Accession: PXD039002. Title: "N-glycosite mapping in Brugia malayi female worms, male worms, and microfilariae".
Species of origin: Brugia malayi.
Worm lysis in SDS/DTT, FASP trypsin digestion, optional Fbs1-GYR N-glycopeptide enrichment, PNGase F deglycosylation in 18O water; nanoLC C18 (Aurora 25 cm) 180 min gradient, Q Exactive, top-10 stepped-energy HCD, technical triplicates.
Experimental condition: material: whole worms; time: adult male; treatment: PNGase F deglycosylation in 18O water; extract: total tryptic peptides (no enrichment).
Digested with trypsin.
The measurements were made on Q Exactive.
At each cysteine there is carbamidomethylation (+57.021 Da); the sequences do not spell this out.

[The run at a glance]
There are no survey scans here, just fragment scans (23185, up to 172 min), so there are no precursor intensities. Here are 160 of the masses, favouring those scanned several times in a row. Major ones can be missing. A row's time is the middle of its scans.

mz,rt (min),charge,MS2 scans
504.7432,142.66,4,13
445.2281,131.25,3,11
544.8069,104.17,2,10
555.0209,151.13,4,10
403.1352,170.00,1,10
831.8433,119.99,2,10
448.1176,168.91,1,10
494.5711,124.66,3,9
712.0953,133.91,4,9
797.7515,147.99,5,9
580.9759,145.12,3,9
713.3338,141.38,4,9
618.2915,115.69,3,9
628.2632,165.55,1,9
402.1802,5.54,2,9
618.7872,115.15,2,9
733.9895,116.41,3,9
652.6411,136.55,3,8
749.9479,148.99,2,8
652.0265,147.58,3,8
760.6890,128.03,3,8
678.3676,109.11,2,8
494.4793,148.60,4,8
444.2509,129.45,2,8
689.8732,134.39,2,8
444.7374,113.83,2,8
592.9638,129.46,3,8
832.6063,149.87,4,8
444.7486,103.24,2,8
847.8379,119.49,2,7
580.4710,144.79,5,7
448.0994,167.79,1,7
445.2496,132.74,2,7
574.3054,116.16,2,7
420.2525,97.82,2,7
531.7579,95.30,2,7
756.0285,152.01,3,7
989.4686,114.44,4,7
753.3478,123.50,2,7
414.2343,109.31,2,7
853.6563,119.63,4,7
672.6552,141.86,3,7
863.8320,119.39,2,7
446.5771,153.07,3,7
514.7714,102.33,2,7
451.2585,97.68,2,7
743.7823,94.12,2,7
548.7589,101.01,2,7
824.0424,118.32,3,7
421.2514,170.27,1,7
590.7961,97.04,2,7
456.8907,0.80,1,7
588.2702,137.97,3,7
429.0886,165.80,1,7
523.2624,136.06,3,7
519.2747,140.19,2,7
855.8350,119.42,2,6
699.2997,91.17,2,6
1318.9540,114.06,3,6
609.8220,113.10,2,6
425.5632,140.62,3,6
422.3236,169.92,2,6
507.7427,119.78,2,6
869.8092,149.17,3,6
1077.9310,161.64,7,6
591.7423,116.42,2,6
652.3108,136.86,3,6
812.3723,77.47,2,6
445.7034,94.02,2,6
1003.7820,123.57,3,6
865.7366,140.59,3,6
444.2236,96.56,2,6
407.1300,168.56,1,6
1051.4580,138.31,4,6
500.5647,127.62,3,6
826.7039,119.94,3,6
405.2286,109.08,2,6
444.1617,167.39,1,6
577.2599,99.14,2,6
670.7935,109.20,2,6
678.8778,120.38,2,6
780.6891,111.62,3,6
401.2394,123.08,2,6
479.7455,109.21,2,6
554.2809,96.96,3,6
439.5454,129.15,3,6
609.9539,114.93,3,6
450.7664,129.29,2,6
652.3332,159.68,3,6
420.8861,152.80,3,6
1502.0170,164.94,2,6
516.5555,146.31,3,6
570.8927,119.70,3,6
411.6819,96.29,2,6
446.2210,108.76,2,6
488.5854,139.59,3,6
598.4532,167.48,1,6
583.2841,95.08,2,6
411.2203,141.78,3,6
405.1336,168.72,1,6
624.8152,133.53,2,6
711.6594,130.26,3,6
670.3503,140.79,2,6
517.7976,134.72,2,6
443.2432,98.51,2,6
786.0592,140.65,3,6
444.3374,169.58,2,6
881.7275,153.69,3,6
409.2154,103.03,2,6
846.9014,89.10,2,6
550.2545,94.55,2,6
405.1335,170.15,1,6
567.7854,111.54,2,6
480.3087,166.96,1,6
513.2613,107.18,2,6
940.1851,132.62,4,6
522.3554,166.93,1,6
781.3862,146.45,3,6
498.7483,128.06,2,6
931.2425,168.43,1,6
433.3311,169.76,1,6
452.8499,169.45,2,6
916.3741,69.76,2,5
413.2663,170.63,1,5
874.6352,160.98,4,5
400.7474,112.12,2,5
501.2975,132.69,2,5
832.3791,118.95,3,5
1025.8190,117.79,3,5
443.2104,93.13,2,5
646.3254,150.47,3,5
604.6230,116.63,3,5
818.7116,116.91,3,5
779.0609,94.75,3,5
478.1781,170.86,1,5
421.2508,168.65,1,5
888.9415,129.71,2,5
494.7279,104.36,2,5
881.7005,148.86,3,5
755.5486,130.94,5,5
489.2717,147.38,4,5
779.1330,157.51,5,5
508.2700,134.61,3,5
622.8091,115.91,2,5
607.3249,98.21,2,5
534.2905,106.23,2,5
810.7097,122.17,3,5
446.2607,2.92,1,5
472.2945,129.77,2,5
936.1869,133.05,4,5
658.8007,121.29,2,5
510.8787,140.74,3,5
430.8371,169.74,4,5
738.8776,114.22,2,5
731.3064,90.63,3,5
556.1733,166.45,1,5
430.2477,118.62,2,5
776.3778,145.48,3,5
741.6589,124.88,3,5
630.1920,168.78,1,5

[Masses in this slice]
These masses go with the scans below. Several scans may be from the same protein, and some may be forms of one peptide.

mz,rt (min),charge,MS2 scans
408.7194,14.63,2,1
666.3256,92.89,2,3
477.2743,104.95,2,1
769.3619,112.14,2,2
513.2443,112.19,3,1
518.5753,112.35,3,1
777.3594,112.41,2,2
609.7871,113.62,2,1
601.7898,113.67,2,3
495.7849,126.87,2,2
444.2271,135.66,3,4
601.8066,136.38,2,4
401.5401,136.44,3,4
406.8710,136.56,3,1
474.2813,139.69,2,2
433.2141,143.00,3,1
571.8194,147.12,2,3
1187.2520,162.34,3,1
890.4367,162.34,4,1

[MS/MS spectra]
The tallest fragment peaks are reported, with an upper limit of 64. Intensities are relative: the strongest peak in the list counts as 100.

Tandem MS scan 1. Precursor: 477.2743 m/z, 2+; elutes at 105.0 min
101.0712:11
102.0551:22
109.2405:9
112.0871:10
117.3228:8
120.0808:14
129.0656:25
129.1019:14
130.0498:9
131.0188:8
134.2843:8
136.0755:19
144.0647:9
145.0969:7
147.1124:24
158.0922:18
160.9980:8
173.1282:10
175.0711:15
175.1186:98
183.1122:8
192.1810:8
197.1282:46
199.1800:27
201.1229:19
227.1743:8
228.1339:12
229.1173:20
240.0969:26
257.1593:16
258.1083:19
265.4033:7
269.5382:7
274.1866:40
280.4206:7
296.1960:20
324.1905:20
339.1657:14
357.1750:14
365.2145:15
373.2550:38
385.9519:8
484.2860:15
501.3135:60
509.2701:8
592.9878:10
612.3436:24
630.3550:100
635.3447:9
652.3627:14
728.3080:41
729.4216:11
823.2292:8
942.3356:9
What each peak is: Imm-Q 101.07, Imm-E 102.06, Imm-R-NH3 112.09, y1-NH3 158.09, y1 175.12, a2 197.13, internal VE-CO 201.12, internal QV 228.13, internal VE 229.12, internal EQ-H2O 240.10, y2-NH3 257.16, internal EQ 258.11, y2 274.19, a3 296.20, b3 324.19, internal VEQ-H2O 339.17, internal VEQ 357.18, y6 2+ 365.21, y3 373.26, y4-NH3 484.29, y4 501.31, y5-H2O 612.34, y5 630.36, y6 729.42
Matches:
1. (pyro)-QLVEQVVR [very strong, 99%]

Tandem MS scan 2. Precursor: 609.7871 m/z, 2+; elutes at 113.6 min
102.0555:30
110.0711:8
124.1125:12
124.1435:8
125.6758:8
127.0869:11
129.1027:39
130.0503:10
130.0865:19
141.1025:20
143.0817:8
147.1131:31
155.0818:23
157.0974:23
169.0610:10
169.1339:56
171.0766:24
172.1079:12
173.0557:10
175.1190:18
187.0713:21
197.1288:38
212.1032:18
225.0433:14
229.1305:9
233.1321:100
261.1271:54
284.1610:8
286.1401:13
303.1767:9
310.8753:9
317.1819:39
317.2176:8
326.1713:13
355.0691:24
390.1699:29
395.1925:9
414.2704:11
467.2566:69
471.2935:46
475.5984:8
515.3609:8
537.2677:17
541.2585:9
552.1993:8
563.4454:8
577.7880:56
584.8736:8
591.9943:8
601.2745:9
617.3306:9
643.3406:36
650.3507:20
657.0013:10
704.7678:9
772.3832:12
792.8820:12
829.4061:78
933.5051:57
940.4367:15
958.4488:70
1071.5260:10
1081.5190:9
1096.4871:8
What each peak is: Imm-E 102.06, y1-H2O 129.10, y1-NH3 130.09, y1 147.11, b2-CH4SO 197.13, internal GPG 212.10, a2 233.13, b2 261.13, y3 317.22, b3-CH4SO 326.17, b3 390.17, y4 414.27, y5 471.29, p-CH4SO 2+ 577.79, p-NH3 2+ 601.27, y7 643.34, y8 772.38, y9 829.41, y10-H2O 940.44, y10 958.45, y11 1071.53
Matches:
1. M(ox)LEGEGDGPGLK [very strong, 99%]

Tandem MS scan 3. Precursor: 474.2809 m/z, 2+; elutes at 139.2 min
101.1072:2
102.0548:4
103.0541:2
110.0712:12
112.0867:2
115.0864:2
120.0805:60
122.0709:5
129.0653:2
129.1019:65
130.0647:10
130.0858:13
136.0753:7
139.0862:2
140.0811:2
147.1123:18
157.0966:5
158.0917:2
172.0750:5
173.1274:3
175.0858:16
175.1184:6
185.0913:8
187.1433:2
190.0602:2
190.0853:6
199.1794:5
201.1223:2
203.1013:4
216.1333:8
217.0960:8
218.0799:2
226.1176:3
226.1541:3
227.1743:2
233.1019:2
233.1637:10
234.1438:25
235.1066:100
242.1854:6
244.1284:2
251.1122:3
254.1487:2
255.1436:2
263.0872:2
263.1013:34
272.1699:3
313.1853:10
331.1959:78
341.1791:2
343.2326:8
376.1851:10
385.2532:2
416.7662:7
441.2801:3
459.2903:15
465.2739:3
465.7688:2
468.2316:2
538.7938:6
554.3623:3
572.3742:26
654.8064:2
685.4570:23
What each peak is: Imm-K 101.11, Imm-F 120.08, y1-H2O 129.10, y1-NH3 130.09, y1 147.11, internal PS-CO 157.10, internal PS 185.09, internal IL-CO 199.18, y2-H2O 216.13, internal KP 226.15, internal IL 227.17, y2 234.14, a2 235.11, internal LK 242.19, b2 263.10, y3-H2O 313.19, y3 331.20, y6 2+ 343.23, b3 376.19, y7 2+ 416.77, y4-H2O 441.28, y4 459.29, p-H2O 2+ 465.27, p-NH3 2+ 465.77, y5-H2O 554.36, y5 572.37, y6 685.46
Matches:
1. DFILKPSK [very strong, 99%]

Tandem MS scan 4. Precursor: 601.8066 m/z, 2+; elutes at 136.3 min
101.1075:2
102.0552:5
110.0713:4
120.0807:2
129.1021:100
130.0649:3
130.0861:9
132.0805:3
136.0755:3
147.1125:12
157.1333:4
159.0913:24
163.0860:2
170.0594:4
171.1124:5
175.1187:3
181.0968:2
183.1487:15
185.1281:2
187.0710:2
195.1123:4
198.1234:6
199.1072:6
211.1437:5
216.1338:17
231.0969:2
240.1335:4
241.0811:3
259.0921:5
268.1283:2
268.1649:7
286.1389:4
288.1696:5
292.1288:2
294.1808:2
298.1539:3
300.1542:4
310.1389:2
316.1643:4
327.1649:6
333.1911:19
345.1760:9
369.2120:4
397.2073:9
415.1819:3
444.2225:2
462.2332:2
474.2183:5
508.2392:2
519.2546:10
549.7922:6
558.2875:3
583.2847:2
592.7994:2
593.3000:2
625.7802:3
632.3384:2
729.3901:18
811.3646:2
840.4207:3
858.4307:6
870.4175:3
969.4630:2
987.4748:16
What each peak is: Imm-K 101.11, Imm-E 102.06, y1-H2O 129.10, y1-NH3 130.09, y1 147.11, Imm-W 159.09, internal IG 171.11, internal PI-CO 183.15, internal GE 187.07, b2-H2O 198.12, b2-NH3 199.11, internal PI 211.14, b2 216.13, internal EE-CO 231.10, internal EE-H2O 241.08, internal EE 259.09, internal PIG 268.16, b5 2+ 286.14, internal IGE 300.15, y2-NH3 316.16, b3-H2O 327.16, y2 333.19, b3 345.18, internal EPIG 397.21, y3-H2O 444.22, y3 462.23, b4 474.22, y4 519.25, y9 2+ 558.29, internal PIGEW 583.28, p-H2O 2+ 592.80, p-H2O 2+ isotope 593.30, y5 632.34, y6 729.39, y7-H2O 840.42, y7 858.43, b8 870.42, y8-H2O 969.46, y8 987.47
Matches:
1. SKEEPIGEWK [very strong, 99%]

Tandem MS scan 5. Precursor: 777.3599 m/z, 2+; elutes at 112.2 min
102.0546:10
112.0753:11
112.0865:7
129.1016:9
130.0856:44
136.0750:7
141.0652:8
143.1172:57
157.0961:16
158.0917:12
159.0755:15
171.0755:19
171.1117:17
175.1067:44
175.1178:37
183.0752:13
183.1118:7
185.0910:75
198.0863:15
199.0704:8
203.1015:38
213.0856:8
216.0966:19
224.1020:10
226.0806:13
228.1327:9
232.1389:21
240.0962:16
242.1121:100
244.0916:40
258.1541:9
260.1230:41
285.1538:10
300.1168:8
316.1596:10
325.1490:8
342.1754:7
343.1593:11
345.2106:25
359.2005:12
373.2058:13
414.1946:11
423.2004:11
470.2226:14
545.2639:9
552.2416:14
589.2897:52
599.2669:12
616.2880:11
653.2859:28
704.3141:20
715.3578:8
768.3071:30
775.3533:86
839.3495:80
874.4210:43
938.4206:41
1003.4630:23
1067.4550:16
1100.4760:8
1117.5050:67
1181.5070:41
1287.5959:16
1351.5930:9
What each peak is: Imm-E 102.05, Imm-R-NH3 112.09, internal TG-H2O 141.07, internal GI-CO 143.12, y1-NH3 158.09, internal TG 159.08, internal GI 171.11, a2 175.11, y1 175.12, b2-H2O 185.09, b2 203.10, internal NE-CO 216.10, internal NE-H2O 226.08, internal IN 228.13, b3-H2O 242.11, internal NE 244.09, y2-CH4SO 258.15, b3 260.12, internal GIN 285.15, internal NEV-H2O 325.15, internal NEV 343.16, a4 345.21, y3-CH4SO 359.20, b4 373.21, internal GINE 414.19, y3 423.20, b5-NH3 470.22, y4 552.24, y5-CH4SO 589.29, b6-NH3 599.27, b6 616.29, y5 653.29, y6-CH4SO 704.31, b7 715.36, y6 768.31, y7-CH4SO 775.35, y7 839.35, y8-CH4SO 874.42, y8 938.42, y9-CH4SO 1003.46, y9 1067.46, y10-CH4SO 1117.51, y10 1181.51, y12 1351.59
Matches:
1. TTGINEVADTETM(ox)R [very strong, 99%]

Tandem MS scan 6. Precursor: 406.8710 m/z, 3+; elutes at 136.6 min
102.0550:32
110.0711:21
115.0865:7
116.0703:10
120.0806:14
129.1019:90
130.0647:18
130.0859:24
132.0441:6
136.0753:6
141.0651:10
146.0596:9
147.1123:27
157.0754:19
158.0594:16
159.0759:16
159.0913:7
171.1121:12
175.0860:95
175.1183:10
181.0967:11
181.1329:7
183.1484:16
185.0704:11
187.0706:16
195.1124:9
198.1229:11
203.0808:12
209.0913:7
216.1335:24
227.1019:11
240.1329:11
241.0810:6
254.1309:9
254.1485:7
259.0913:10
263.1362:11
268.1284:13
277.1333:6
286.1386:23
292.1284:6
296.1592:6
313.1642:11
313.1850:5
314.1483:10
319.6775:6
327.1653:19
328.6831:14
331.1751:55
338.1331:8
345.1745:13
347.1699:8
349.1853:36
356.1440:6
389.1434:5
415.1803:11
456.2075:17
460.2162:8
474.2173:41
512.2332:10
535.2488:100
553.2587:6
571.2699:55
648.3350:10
Compared with scan 4, the neutral mass is about 15.99 Da heavier. Shared peaks include that scan's b2, b3, b4, b5 2+ and y1. Moved by the same mass: scan 4's y2 to 349.19, y4 to 535.25, y5 to 648.34.
What each peak is: Imm-E 102.06, y1-H2O 129.10, y1-NH3 130.09, y1 147.11, Imm-W 159.09, b2-H2O 198.12, b2 216.13, y4 2+ 268.13, b5-H2O 2+ 277.13, b5 2+ 286.14, b3-H2O 327.17, y2-H2O 331.18, internal EEP-H2O 338.13, b3 345.17, y2 349.19, internal EEP 356.14, internal GEW(ox) 389.14, b4-H2O 456.21, y3-H2O 460.22, b4 474.22, y4 535.25, b5-H2O 553.26, b5 571.27, y5 648.34
Matches:
1. SKEEPIGEW(ox)K [strong, 90%]

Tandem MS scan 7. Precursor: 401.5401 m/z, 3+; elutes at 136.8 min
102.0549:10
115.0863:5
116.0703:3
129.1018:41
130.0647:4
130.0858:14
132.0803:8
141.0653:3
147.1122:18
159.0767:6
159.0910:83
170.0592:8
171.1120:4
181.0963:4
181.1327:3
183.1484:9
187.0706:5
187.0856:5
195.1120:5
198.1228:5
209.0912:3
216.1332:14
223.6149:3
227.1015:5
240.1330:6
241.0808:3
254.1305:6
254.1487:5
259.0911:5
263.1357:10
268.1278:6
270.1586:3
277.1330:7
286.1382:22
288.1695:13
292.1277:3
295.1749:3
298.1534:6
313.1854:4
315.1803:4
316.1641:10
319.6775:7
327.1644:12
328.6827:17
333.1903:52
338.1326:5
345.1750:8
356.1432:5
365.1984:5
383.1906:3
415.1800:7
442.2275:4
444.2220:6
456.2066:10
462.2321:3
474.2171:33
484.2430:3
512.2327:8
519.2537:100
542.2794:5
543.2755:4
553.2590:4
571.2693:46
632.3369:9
The same neutral mass as scan 4, in a different charge state and at about the same time. The peaks in common include scan 4's b3, b4, b5 2+, y1, y2, y3, y4 and y5.
What each peak is: Imm-E 102.05, y1-H2O 129.10, y1-NH3 130.09, y1 147.11, internal GE-CO 159.08, Imm-W 159.09, internal IG 171.11, internal GE 187.07, b2-H2O 198.12, internal EP-H2O 209.09, b2 216.13, internal EP 227.10, internal EE-H2O 241.08, internal EE 259.09, b5-H2O 2+ 277.13, b5 2+ 286.14, y2-H2O 315.18, y2-NH3 316.16, b3-H2O 327.16, y2 333.19, internal EEP-H2O 338.13, b3 345.18, internal EEP 356.14, y6 2+ 365.20, y3-H2O 444.22, b4-H2O 456.21, y3 462.23, b4 474.22, y4 519.25, a5 543.28, b5-H2O 553.26, b5 571.27, y5 632.34
Matches:
1. SKEEPIGEWK [very strong, 99%]

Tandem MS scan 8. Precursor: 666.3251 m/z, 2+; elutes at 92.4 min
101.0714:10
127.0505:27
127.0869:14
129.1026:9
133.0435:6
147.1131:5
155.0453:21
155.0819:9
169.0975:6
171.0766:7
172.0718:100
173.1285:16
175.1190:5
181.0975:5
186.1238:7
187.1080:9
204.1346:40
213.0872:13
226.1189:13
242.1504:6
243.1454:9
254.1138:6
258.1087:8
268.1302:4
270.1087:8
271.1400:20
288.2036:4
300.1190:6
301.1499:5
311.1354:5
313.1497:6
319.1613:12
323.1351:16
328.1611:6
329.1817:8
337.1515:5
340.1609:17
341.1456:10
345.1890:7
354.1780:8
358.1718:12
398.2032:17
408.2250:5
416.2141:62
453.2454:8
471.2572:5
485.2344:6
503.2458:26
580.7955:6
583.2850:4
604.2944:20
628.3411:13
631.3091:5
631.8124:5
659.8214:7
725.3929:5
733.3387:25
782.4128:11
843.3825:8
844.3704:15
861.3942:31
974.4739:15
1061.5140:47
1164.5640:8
What each peak is: Imm-Q 101.07, y1-H2O 129.10, y1 147.11, b2-NH3 155.05, b2 172.07, y2-H2O 186.12, y2-NH3 187.11, y2 204.13, internal PD 213.09, internal IQ 242.15, a3 243.15, b3-NH3 254.11, internal QE 258.11, internal PDG 270.11, b3 271.14, internal SPD 300.12, y3-H2O 301.15, y3 319.16, internal SIQ 329.18, b4-H2O 340.16, b4-NH3 341.15, b4 358.17, y4-H2O 398.20, y4 416.21, b5-H2O 453.25, b5 471.26, y5-H2O 485.23, y5 503.25, y11 2+ 580.80, y6 604.29, y7 733.34, y8-H2O 843.38, y8-NH3 844.37, y8 861.39, y9 974.47, y10 1061.51
Matches:
1. GNVSIQETSPDGK [very strong, 99%]

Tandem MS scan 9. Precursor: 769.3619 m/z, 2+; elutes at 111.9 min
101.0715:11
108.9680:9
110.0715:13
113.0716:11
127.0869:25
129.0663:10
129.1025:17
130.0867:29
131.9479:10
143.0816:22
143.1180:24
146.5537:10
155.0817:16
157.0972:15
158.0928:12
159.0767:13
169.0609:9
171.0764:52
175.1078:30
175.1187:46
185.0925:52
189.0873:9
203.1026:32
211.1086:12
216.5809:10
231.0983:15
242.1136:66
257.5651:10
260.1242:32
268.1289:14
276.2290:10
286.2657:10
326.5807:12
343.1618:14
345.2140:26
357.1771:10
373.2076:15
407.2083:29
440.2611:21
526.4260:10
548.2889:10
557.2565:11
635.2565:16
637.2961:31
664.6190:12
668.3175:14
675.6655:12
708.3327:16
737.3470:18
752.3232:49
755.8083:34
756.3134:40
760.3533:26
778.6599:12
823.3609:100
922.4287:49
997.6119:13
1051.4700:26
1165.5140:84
Relative to scan 5, the neutral mass is about 16.00 Da lighter. The peaks in common include scan 5's b2, b3, b4 and y1. Shifted by that mass: scan 5's y3 to 407.21, y5 to 637.30, y6 to 752.32, y7 to 823.36, y8 to 922.43.
What each peak is: y1-NH3 158.09, internal TG 159.08, a2 175.11, y1 175.12, b2-H2O 185.09, b2 203.10, internal TE 231.10, b3-H2O 242.11, b3 260.12, internal NEV 343.16, a4 345.21, internal INE 357.18, b4 373.21, y3 407.21, y5 637.30, y12 2+ 668.32, y6 752.32, p-H2O 2+ 760.35, y7 823.36, y8 922.43, y9 1051.47, y10 1165.51
Matches:
1. TTGINEVADTETMR [very strong, 99%]

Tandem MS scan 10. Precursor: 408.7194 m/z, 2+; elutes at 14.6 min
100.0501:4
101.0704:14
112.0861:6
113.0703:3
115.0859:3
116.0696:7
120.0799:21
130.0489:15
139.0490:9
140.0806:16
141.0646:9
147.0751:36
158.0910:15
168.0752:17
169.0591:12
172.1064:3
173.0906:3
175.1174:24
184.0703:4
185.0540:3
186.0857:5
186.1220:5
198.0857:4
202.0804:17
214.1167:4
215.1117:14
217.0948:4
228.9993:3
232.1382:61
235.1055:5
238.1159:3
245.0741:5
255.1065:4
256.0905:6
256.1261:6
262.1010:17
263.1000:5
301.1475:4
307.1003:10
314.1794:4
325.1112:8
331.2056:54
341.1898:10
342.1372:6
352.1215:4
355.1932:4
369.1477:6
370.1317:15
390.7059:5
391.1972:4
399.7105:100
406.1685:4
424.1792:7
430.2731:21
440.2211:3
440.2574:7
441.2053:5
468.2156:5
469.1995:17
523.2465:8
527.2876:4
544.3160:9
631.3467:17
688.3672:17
What each peak is: a1 101.07, Imm-R-NH3 112.09, a2 158.09, b2-H2O 168.08, b2-NH3 169.06, y1 175.12, internal SN-H2O 184.07, b2 186.09, internal NV-CO 186.12, internal SN 202.08, internal NV 214.12, y2-NH3 215.11, y2 232.14, b3-H2O 255.11, b3-NH3 256.09, internal SNV 301.15, y3-NH3 314.18, y3 331.21, b4-H2O 369.15, b4-NH3 370.13, p-H2O 2+ 399.71, y4 430.27, b5-H2O 468.22, b5-NH3 469.20, y5-NH3 527.29, y5 544.32, y6 631.35, y7 688.37
Matches:
1. QGSNVVGR [very strong, 99%]

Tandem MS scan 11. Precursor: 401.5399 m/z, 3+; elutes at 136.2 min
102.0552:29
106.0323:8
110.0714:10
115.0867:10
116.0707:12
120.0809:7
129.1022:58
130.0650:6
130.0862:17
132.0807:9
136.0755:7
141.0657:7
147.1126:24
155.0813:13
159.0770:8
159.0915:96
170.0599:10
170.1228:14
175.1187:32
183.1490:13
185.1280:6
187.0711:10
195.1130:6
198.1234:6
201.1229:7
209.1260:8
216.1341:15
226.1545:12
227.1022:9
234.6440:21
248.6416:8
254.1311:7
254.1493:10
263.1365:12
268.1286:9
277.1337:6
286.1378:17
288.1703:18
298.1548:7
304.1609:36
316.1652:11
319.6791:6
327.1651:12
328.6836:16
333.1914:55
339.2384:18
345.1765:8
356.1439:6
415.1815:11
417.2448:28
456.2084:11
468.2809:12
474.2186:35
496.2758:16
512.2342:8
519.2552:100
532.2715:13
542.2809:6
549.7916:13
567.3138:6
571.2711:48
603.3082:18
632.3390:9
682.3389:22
The same precursor as scan 7. Recurring here: that scan's b3, b4, b5, b5 2+, y1, y2, y4 and y5.
What each peak is: Imm-E 102.06, y1-H2O 129.10, y1-NH3 130.09, y1 147.11, internal GE-CO 159.08, Imm-W 159.09, internal GE 187.07, b2-H2O 198.12, b2 216.13, internal EP 227.10, b5-H2O 2+ 277.13, b5 2+ 286.14, y2-NH3 316.17, b3-H2O 327.17, y2 333.19, b3 345.18, internal EEP 356.14, b4-H2O 456.21, b4 474.22, y4 519.26, b5 571.27, y5 632.34
Matches:
1. SKEEPIGEWK [very strong, 99%]

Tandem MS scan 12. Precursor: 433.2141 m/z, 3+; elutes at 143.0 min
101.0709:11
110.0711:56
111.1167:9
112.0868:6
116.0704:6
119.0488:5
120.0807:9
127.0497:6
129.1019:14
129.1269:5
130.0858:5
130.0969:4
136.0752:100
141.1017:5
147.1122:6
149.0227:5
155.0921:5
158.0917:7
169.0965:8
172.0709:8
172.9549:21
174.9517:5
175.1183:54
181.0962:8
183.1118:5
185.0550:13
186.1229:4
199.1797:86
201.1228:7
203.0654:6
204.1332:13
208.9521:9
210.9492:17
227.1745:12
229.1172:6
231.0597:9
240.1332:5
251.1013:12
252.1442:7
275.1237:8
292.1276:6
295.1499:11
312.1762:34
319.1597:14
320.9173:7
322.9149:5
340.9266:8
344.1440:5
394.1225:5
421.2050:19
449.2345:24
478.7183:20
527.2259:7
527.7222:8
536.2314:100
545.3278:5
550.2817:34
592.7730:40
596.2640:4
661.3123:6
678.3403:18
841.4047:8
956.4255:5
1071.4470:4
What each peak is: Imm-Q 101.07, Imm-H 110.07, Imm-R-NH3 112.09, Imm-Y 136.08, y1-NH3 158.09, y1 175.12, a2 199.18, internal ID-CO 201.12, internal DD-CO 203.07, b2 227.17, internal ID 229.12, internal DD 231.06, internal HH 275.12, internal YQ 292.13, y2-NH3 295.15, y2 312.18, internal IDD 344.14, internal DDY 394.12, y6 2+ 421.21, y3 449.23, y7 2+ 478.72, y8-H2O 2+ 527.23, y8-NH3 2+ 527.72, y8 2+ 536.23, y4 550.28, y9 2+ 592.77, y5-NH3 661.31, y5 678.34, y6 841.40, y7 956.43, y8 1071.45
Matches:
1. LIDDYQTHHR [very strong, 99%]

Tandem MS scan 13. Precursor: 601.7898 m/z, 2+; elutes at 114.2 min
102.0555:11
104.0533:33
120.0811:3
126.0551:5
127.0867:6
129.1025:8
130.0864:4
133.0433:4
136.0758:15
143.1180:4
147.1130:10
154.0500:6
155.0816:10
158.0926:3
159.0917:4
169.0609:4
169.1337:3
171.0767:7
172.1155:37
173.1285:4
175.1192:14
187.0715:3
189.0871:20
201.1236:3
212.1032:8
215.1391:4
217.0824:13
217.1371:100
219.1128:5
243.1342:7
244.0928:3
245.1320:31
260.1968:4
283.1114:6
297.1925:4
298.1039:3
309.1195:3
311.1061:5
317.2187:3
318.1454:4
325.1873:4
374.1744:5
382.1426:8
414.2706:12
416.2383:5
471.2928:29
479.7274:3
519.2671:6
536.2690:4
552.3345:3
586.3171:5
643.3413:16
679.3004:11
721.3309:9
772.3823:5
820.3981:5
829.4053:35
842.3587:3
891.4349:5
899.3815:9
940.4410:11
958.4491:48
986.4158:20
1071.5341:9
Against scan 2, this peptide measures about 15.99 Da lighter. The peaks in common include scan 2's y3, y4, y5, y7, y8, y9, y10 and y11. Shifted by that mass: that scan's b2 to 245.13, b3 to 374.17.
What each peak is: Imm-E 102.06, Imm-M 104.05, internal GP-CO 127.09, y1-H2O 129.10, y1-NH3 130.09, y1 147.11, internal GP 155.08, internal EG-H2O 169.06, internal EG 187.07, internal GPG 212.10, internal LE-CO 215.14, a2 217.14, internal LE 243.13, internal GEG 244.09, b2 245.13, y2 260.20, y3 317.22, internal GPGL 325.19, b3 374.17, y4 414.27, y5 471.29, y10 2+ 479.73, y11 2+ 536.27, y6 586.32, y7 643.34, y8 772.38, y9 829.41, y10-H2O 940.44, y10 958.45, y11 1071.53
Matches:
1. MLEGEGDGPGLK [very strong, 99%]

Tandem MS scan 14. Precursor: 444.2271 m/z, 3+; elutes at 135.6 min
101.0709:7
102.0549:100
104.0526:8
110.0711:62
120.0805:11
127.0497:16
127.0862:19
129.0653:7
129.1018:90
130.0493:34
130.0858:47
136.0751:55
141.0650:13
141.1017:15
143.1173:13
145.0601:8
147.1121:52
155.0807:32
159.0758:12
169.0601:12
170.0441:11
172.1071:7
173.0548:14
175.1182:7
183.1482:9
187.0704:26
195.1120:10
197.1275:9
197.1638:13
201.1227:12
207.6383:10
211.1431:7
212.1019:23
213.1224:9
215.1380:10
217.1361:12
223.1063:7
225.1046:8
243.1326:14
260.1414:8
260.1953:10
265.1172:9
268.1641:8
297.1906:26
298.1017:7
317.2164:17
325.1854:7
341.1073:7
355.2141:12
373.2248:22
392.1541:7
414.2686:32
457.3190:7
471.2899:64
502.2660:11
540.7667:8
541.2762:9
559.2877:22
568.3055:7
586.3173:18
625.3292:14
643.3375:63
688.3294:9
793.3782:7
Relative to scan 13, the neutral mass is about 128.09 Da heavier. The peaks in common include that scan's y1, y2, y3, y4, y5, y6 and y7. Moved by the same mass: that scan's b2 to 373.22 (b3 here), b3 to 502.27 (b4 here).
What each peak is: Imm-E 102.05, Imm-M 104.05, y1-H2O 129.10, y1-NH3 130.09, y1 147.11, y4 2+ 207.64, internal GPG 212.10, b2 260.14, y2 260.20, internal PGL 268.16, y3 317.22, internal GPGL 325.19, b3-H2O 355.21, b3 373.22, y4 414.27, y5 471.29, b4 502.27, b5-H2O 541.28, b5 559.29, y6-H2O 568.31, y6 586.32, y7-H2O 625.33, y7 643.34, b6 688.33
Matches:
1. KMLEGEGDGPGLK [very strong, 99%]

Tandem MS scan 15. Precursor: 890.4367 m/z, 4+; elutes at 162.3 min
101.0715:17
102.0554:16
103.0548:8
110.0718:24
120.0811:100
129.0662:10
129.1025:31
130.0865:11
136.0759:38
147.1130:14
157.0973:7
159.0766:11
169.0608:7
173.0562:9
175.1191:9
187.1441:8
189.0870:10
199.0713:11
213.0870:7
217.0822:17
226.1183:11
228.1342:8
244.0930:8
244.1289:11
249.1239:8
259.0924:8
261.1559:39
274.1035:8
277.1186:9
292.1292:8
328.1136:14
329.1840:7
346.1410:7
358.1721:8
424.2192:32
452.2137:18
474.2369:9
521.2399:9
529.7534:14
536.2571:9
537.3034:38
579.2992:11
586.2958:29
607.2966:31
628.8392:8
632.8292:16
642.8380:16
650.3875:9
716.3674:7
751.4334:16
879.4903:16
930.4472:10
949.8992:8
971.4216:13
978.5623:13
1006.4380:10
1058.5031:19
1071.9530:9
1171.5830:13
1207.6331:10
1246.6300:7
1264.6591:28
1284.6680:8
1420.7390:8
What each peak is: Imm-Q 101.07, Imm-E 102.06, Imm-H 110.07, Imm-F 120.08, y1-H2O 129.10, y1-NH3 130.09, Imm-Y 136.08, y1 147.11, internal GV 157.10, b2-NH3 169.06, internal ES-CO 189.09, internal ES-H2O 199.07, internal ES 217.08, internal VQ 228.13, y2-NH3 244.13, internal FE-CO 249.12, internal EE 259.09, y2 261.16, internal FE 277.12, internal SFG 292.13, internal VQT 329.18, y3 424.22, internal PPEQ 452.21, b11-NH3 2+ 521.24, b11 2+ 529.75, b6 536.26, y4 537.30, a7 579.30, b12 2+ 586.30, b7 607.30, b13 2+ 642.84, y5 650.39, b14 2+ 716.37, y6 751.43, y7 879.49, b10 930.45, y8 978.56, b11 1058.50, b12 1171.58, b13 1284.67
Matches:
1. GQGGVHAPPEQLIFESEESFGVGNNVQTILYNK [strong, 90%]

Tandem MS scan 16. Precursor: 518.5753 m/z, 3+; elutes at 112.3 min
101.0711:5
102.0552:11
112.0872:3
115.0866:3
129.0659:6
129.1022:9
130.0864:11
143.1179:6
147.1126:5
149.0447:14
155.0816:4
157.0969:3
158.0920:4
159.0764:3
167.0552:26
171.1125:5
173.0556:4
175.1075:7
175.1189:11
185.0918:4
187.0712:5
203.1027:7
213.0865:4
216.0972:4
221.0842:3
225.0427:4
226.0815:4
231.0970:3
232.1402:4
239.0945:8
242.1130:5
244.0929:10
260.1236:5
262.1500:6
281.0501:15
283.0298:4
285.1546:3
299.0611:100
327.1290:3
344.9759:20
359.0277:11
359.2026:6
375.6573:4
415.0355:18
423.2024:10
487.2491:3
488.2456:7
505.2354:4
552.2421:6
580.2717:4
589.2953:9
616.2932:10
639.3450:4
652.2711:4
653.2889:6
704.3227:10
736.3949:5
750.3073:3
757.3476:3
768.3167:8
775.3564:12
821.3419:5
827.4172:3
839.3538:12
Same neutral mass as scan 5, at another charge and at about the same time. Shared peaks include that scan's b3, b6, y1, y3, y4, y5, y6 and y7.
What each peak is: Imm-E 102.06, Imm-R-NH3 112.09, y1-NH3 158.09, a2 175.11, y1 175.12, b2-H2O 185.09, b2 203.10, b3-H2O 242.11, b3 260.12, internal GIN 285.15, y3-CH4SO 359.20, y6-H2O 2+ 375.66, y3 423.20, b5 487.25, y4-CH4SO 488.25, y4 552.24, y5-CH4SO 589.30, b6 616.29, y5 653.29, y6-CH4SO 704.32, y6-H2O 750.31, y6 768.32, y7-CH4SO 775.36, y7-H2O 821.34, y7 839.35
Matches:
1. TTGINEVADTETM(ox)R [very strong, 99%]

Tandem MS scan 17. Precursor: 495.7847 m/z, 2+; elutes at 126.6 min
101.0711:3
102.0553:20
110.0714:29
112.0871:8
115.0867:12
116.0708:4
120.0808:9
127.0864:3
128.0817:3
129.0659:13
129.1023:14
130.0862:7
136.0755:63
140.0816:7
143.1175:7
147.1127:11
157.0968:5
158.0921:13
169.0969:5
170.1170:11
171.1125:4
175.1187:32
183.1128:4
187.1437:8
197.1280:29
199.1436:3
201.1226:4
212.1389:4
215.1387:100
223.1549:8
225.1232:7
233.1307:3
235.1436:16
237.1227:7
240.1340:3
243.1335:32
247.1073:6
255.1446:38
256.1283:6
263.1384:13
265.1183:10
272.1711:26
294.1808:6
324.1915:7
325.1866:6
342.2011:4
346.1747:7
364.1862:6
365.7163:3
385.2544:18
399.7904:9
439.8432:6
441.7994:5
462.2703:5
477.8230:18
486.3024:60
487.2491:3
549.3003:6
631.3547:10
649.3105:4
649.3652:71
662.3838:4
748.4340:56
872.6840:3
What each peak is: a1 102.06, Imm-R-NH3 112.09, Imm-Y 136.08, y1-NH3 158.09, y1 175.12, a2 215.14, b2-H2O 225.12, y4-NH3 2+ 235.14, internal YT-CO 237.12, b2 243.13, internal YT-H2O 247.11, y2-NH3 255.14, internal VY 263.14, internal YT 265.12, y2 272.17, b3-H2O 324.19, y5 2+ 325.19, b3 342.20, internal VYT-H2O 346.17, internal VYT 364.19, y6-H2O 2+ 365.72, y3 385.25, y4 486.30, b4-H2O 487.25, y5-H2O 631.35, y5 649.37, y6 748.43
Matches:
1. EIVYTLPR [very strong, 99%]

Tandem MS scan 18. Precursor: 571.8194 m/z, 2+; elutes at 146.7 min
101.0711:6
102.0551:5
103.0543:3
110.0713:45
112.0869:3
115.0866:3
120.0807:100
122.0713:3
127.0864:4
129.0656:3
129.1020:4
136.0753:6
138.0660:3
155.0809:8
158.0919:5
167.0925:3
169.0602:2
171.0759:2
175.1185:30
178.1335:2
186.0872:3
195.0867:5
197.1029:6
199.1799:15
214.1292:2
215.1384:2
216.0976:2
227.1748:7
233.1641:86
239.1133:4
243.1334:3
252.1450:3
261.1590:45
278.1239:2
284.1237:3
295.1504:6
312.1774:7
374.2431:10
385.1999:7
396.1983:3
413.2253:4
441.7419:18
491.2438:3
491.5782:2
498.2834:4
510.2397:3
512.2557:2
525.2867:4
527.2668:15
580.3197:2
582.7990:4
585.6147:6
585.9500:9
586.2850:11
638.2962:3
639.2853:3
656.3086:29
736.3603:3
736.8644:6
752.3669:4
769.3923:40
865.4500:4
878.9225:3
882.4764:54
What each peak is: Imm-E 102.06, Imm-H 110.07, Imm-R-NH3 112.09, Imm-F 120.08, y1-NH3 158.09, y1 175.12, internal II-CO 199.18, internal LE-CO 215.14, internal NT 216.10, internal II 227.17, a2 233.16, internal TH 239.11, internal LE 243.13, b2 261.16, y2-NH3 295.15, y2 312.18, b3 374.24, y6 2+ 385.20, y3-NH3 396.20, y3 413.23, y7 2+ 441.74, y8 2+ 498.28, y4-NH3 510.24, y4 527.27, y5-H2O 638.30, y5-NH3 639.29, y5 656.31, y6-NH3 752.37, y6 769.39, y7-NH3 865.45, y7 882.48
Matches:
1. FIILENTHR [very strong, 99%]

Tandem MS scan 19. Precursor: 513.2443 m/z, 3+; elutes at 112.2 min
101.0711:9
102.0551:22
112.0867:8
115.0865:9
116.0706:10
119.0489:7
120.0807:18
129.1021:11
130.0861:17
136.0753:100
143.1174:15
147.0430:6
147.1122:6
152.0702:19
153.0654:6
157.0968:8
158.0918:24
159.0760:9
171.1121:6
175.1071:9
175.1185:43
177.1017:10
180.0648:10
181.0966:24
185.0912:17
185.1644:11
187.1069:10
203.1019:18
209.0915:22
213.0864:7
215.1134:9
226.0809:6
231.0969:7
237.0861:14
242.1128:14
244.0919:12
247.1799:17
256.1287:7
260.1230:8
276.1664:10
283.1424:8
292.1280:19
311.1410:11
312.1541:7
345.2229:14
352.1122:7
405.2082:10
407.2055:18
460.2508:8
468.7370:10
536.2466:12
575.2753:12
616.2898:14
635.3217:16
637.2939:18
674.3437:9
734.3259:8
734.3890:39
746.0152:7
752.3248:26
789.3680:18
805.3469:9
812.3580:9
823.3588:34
Same neutral mass as scan 9, in a different charge state and at about the same time. The peaks in common include that scan's b2, b3, y1, y3, y5, y6 and y7.
What each peak is: Imm-E 102.06, Imm-R-NH3 112.09, y1-NH3 158.09, a2 175.11, y1 175.12, b2-H2O 185.09, b2 203.10, b3-H2O 242.11, b3 260.12, y3 407.21, y4 536.25, b6 616.29, y5 637.29, y6 752.32, y7-H2O 805.35, y7 823.36
Matches:
1. TTGINEVADTETMR [very strong, 99%]

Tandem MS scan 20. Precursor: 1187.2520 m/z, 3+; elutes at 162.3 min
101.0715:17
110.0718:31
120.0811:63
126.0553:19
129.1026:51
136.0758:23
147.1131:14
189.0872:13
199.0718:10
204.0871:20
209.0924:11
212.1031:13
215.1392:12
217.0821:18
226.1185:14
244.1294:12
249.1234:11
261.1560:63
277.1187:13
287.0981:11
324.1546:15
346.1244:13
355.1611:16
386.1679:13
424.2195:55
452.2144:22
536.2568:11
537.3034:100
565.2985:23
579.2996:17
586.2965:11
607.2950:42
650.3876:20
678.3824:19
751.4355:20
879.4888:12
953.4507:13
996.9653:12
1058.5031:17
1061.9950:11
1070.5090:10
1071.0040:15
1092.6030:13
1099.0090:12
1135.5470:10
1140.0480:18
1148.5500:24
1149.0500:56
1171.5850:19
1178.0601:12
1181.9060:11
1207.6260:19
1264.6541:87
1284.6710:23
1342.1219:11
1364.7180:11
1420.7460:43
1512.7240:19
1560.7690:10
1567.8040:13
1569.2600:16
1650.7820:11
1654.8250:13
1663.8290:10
Against scan 15, the neutral mass is about 1.02 Da heavier. The peaks in common include that scan's b13, y1, y2, y3, y4, y5, y6 and y7.
What each peak is: Imm-Q 101.07, Imm-H 110.07, Imm-F 120.08, y1-H2O 129.10, Imm-Y 136.08, y1 147.11, internal ES-CO 189.09, internal ES-H2O 199.07, internal TI 215.14, internal ES 217.08, y2-NH3 244.13, internal FE-CO 249.12, y2 261.16, internal FE 277.12, internal GN(deam)N 287.10, internal PPE 324.15, internal ESE 346.12, internal PEQ 355.16, internal VGN(deam)N 386.17, y3 424.22, internal PPEQ 452.21, b6 536.26, y4 537.30, internal PPEQL 565.30, a7 579.30, b12 2+ 586.30, b7 607.30, y5 650.39, internal PPEQLI 678.38, y6 751.44, y7 879.49, b18 2+ 953.45, b19 2+ 996.97, b11 1058.50, b20-NH3 2+ 1062.00, b20 2+ 1070.51, b20 2+ isotope 1071.00, y9 1092.60, b21 2+ 1099.01, b22 2+ 1148.55, b22 2+ isotope 1149.05, b12 1171.59, y10 1207.63, y11 1264.65, b13 1284.67, y13 1420.75, b15 1560.77, y14 1567.80
Matches:
1. GQGGVHAPPEQLIFESEESFGVGN(deam)NVQTILYNK [strong, 95%]

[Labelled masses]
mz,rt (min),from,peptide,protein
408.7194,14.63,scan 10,QGSNVVGR,Bma-asb-1
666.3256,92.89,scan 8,GNVSIQETSPDGK,Bm3908 (A0A0H5SA23)
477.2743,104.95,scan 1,(pyro)-QLVEQVVR,Bm3908 (A0A0H5SA23)
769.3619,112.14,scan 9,TTGINEVADTETMR,Bm3908 (A0A0H5SA23)
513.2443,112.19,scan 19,TTGINEVADTETMR,Bm3908 (A0A0H5SA23)
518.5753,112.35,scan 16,TTGINEVADTETM(ox)R,Bm3908 (A0A0H5SA23)
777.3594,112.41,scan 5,TTGINEVADTETM(ox)R,Bm3908 (A0A0H5SA23)
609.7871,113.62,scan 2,M(ox)LEGEGDGPGLK,Bm3908 (A0A0H5SA23)
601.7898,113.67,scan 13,MLEGEGDGPGLK,Bm3908 (A0A0H5SA23)
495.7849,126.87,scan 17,EIVYTLPR,Bm3908 (A0A0H5SA23)
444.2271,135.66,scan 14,KMLEGEGDGPGLK,Bm3908 (A0A0H5SA23)
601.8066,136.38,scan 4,SKEEPIGEWK,Bm3908 (A0A0H5SA23)
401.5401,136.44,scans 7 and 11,SKEEPIGEWK,Bm3908 (A0A0H5SA23)
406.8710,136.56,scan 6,SKEEPIGEW(ox)K,Bm3908 (A0A0H5SA23)
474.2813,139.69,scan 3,DFILKPSK,Bm3908 (A0A0H5SA23)
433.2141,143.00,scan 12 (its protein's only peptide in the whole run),LIDDYQTHHR,bma-tmed-12 (rests on one peptide)
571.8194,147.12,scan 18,FIILENTHR,Bm3908 (A0A0H5SA23)
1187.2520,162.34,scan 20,GQGGVHAPPEQLIFESEESFGVGN(deam)NVQTILYNK,Bm3908 (A0A0H5SA23)
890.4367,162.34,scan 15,GQGGVHAPPEQLIFESEESFGVGNNVQTILYNK,Bm3908 (A0A0H5SA23)

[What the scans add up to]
- Scans 1, 2, 3, 4, 5, 6, 7, 8, 9, 11, 13, 14, 15, 16, 17, 18, 19 and 20: 10 peptides of Bm3908 (Bm3908, A0A0H5SA23). These scans cover residues 408-442, 460-491, 501-516 and 524-556 of its 573 residues.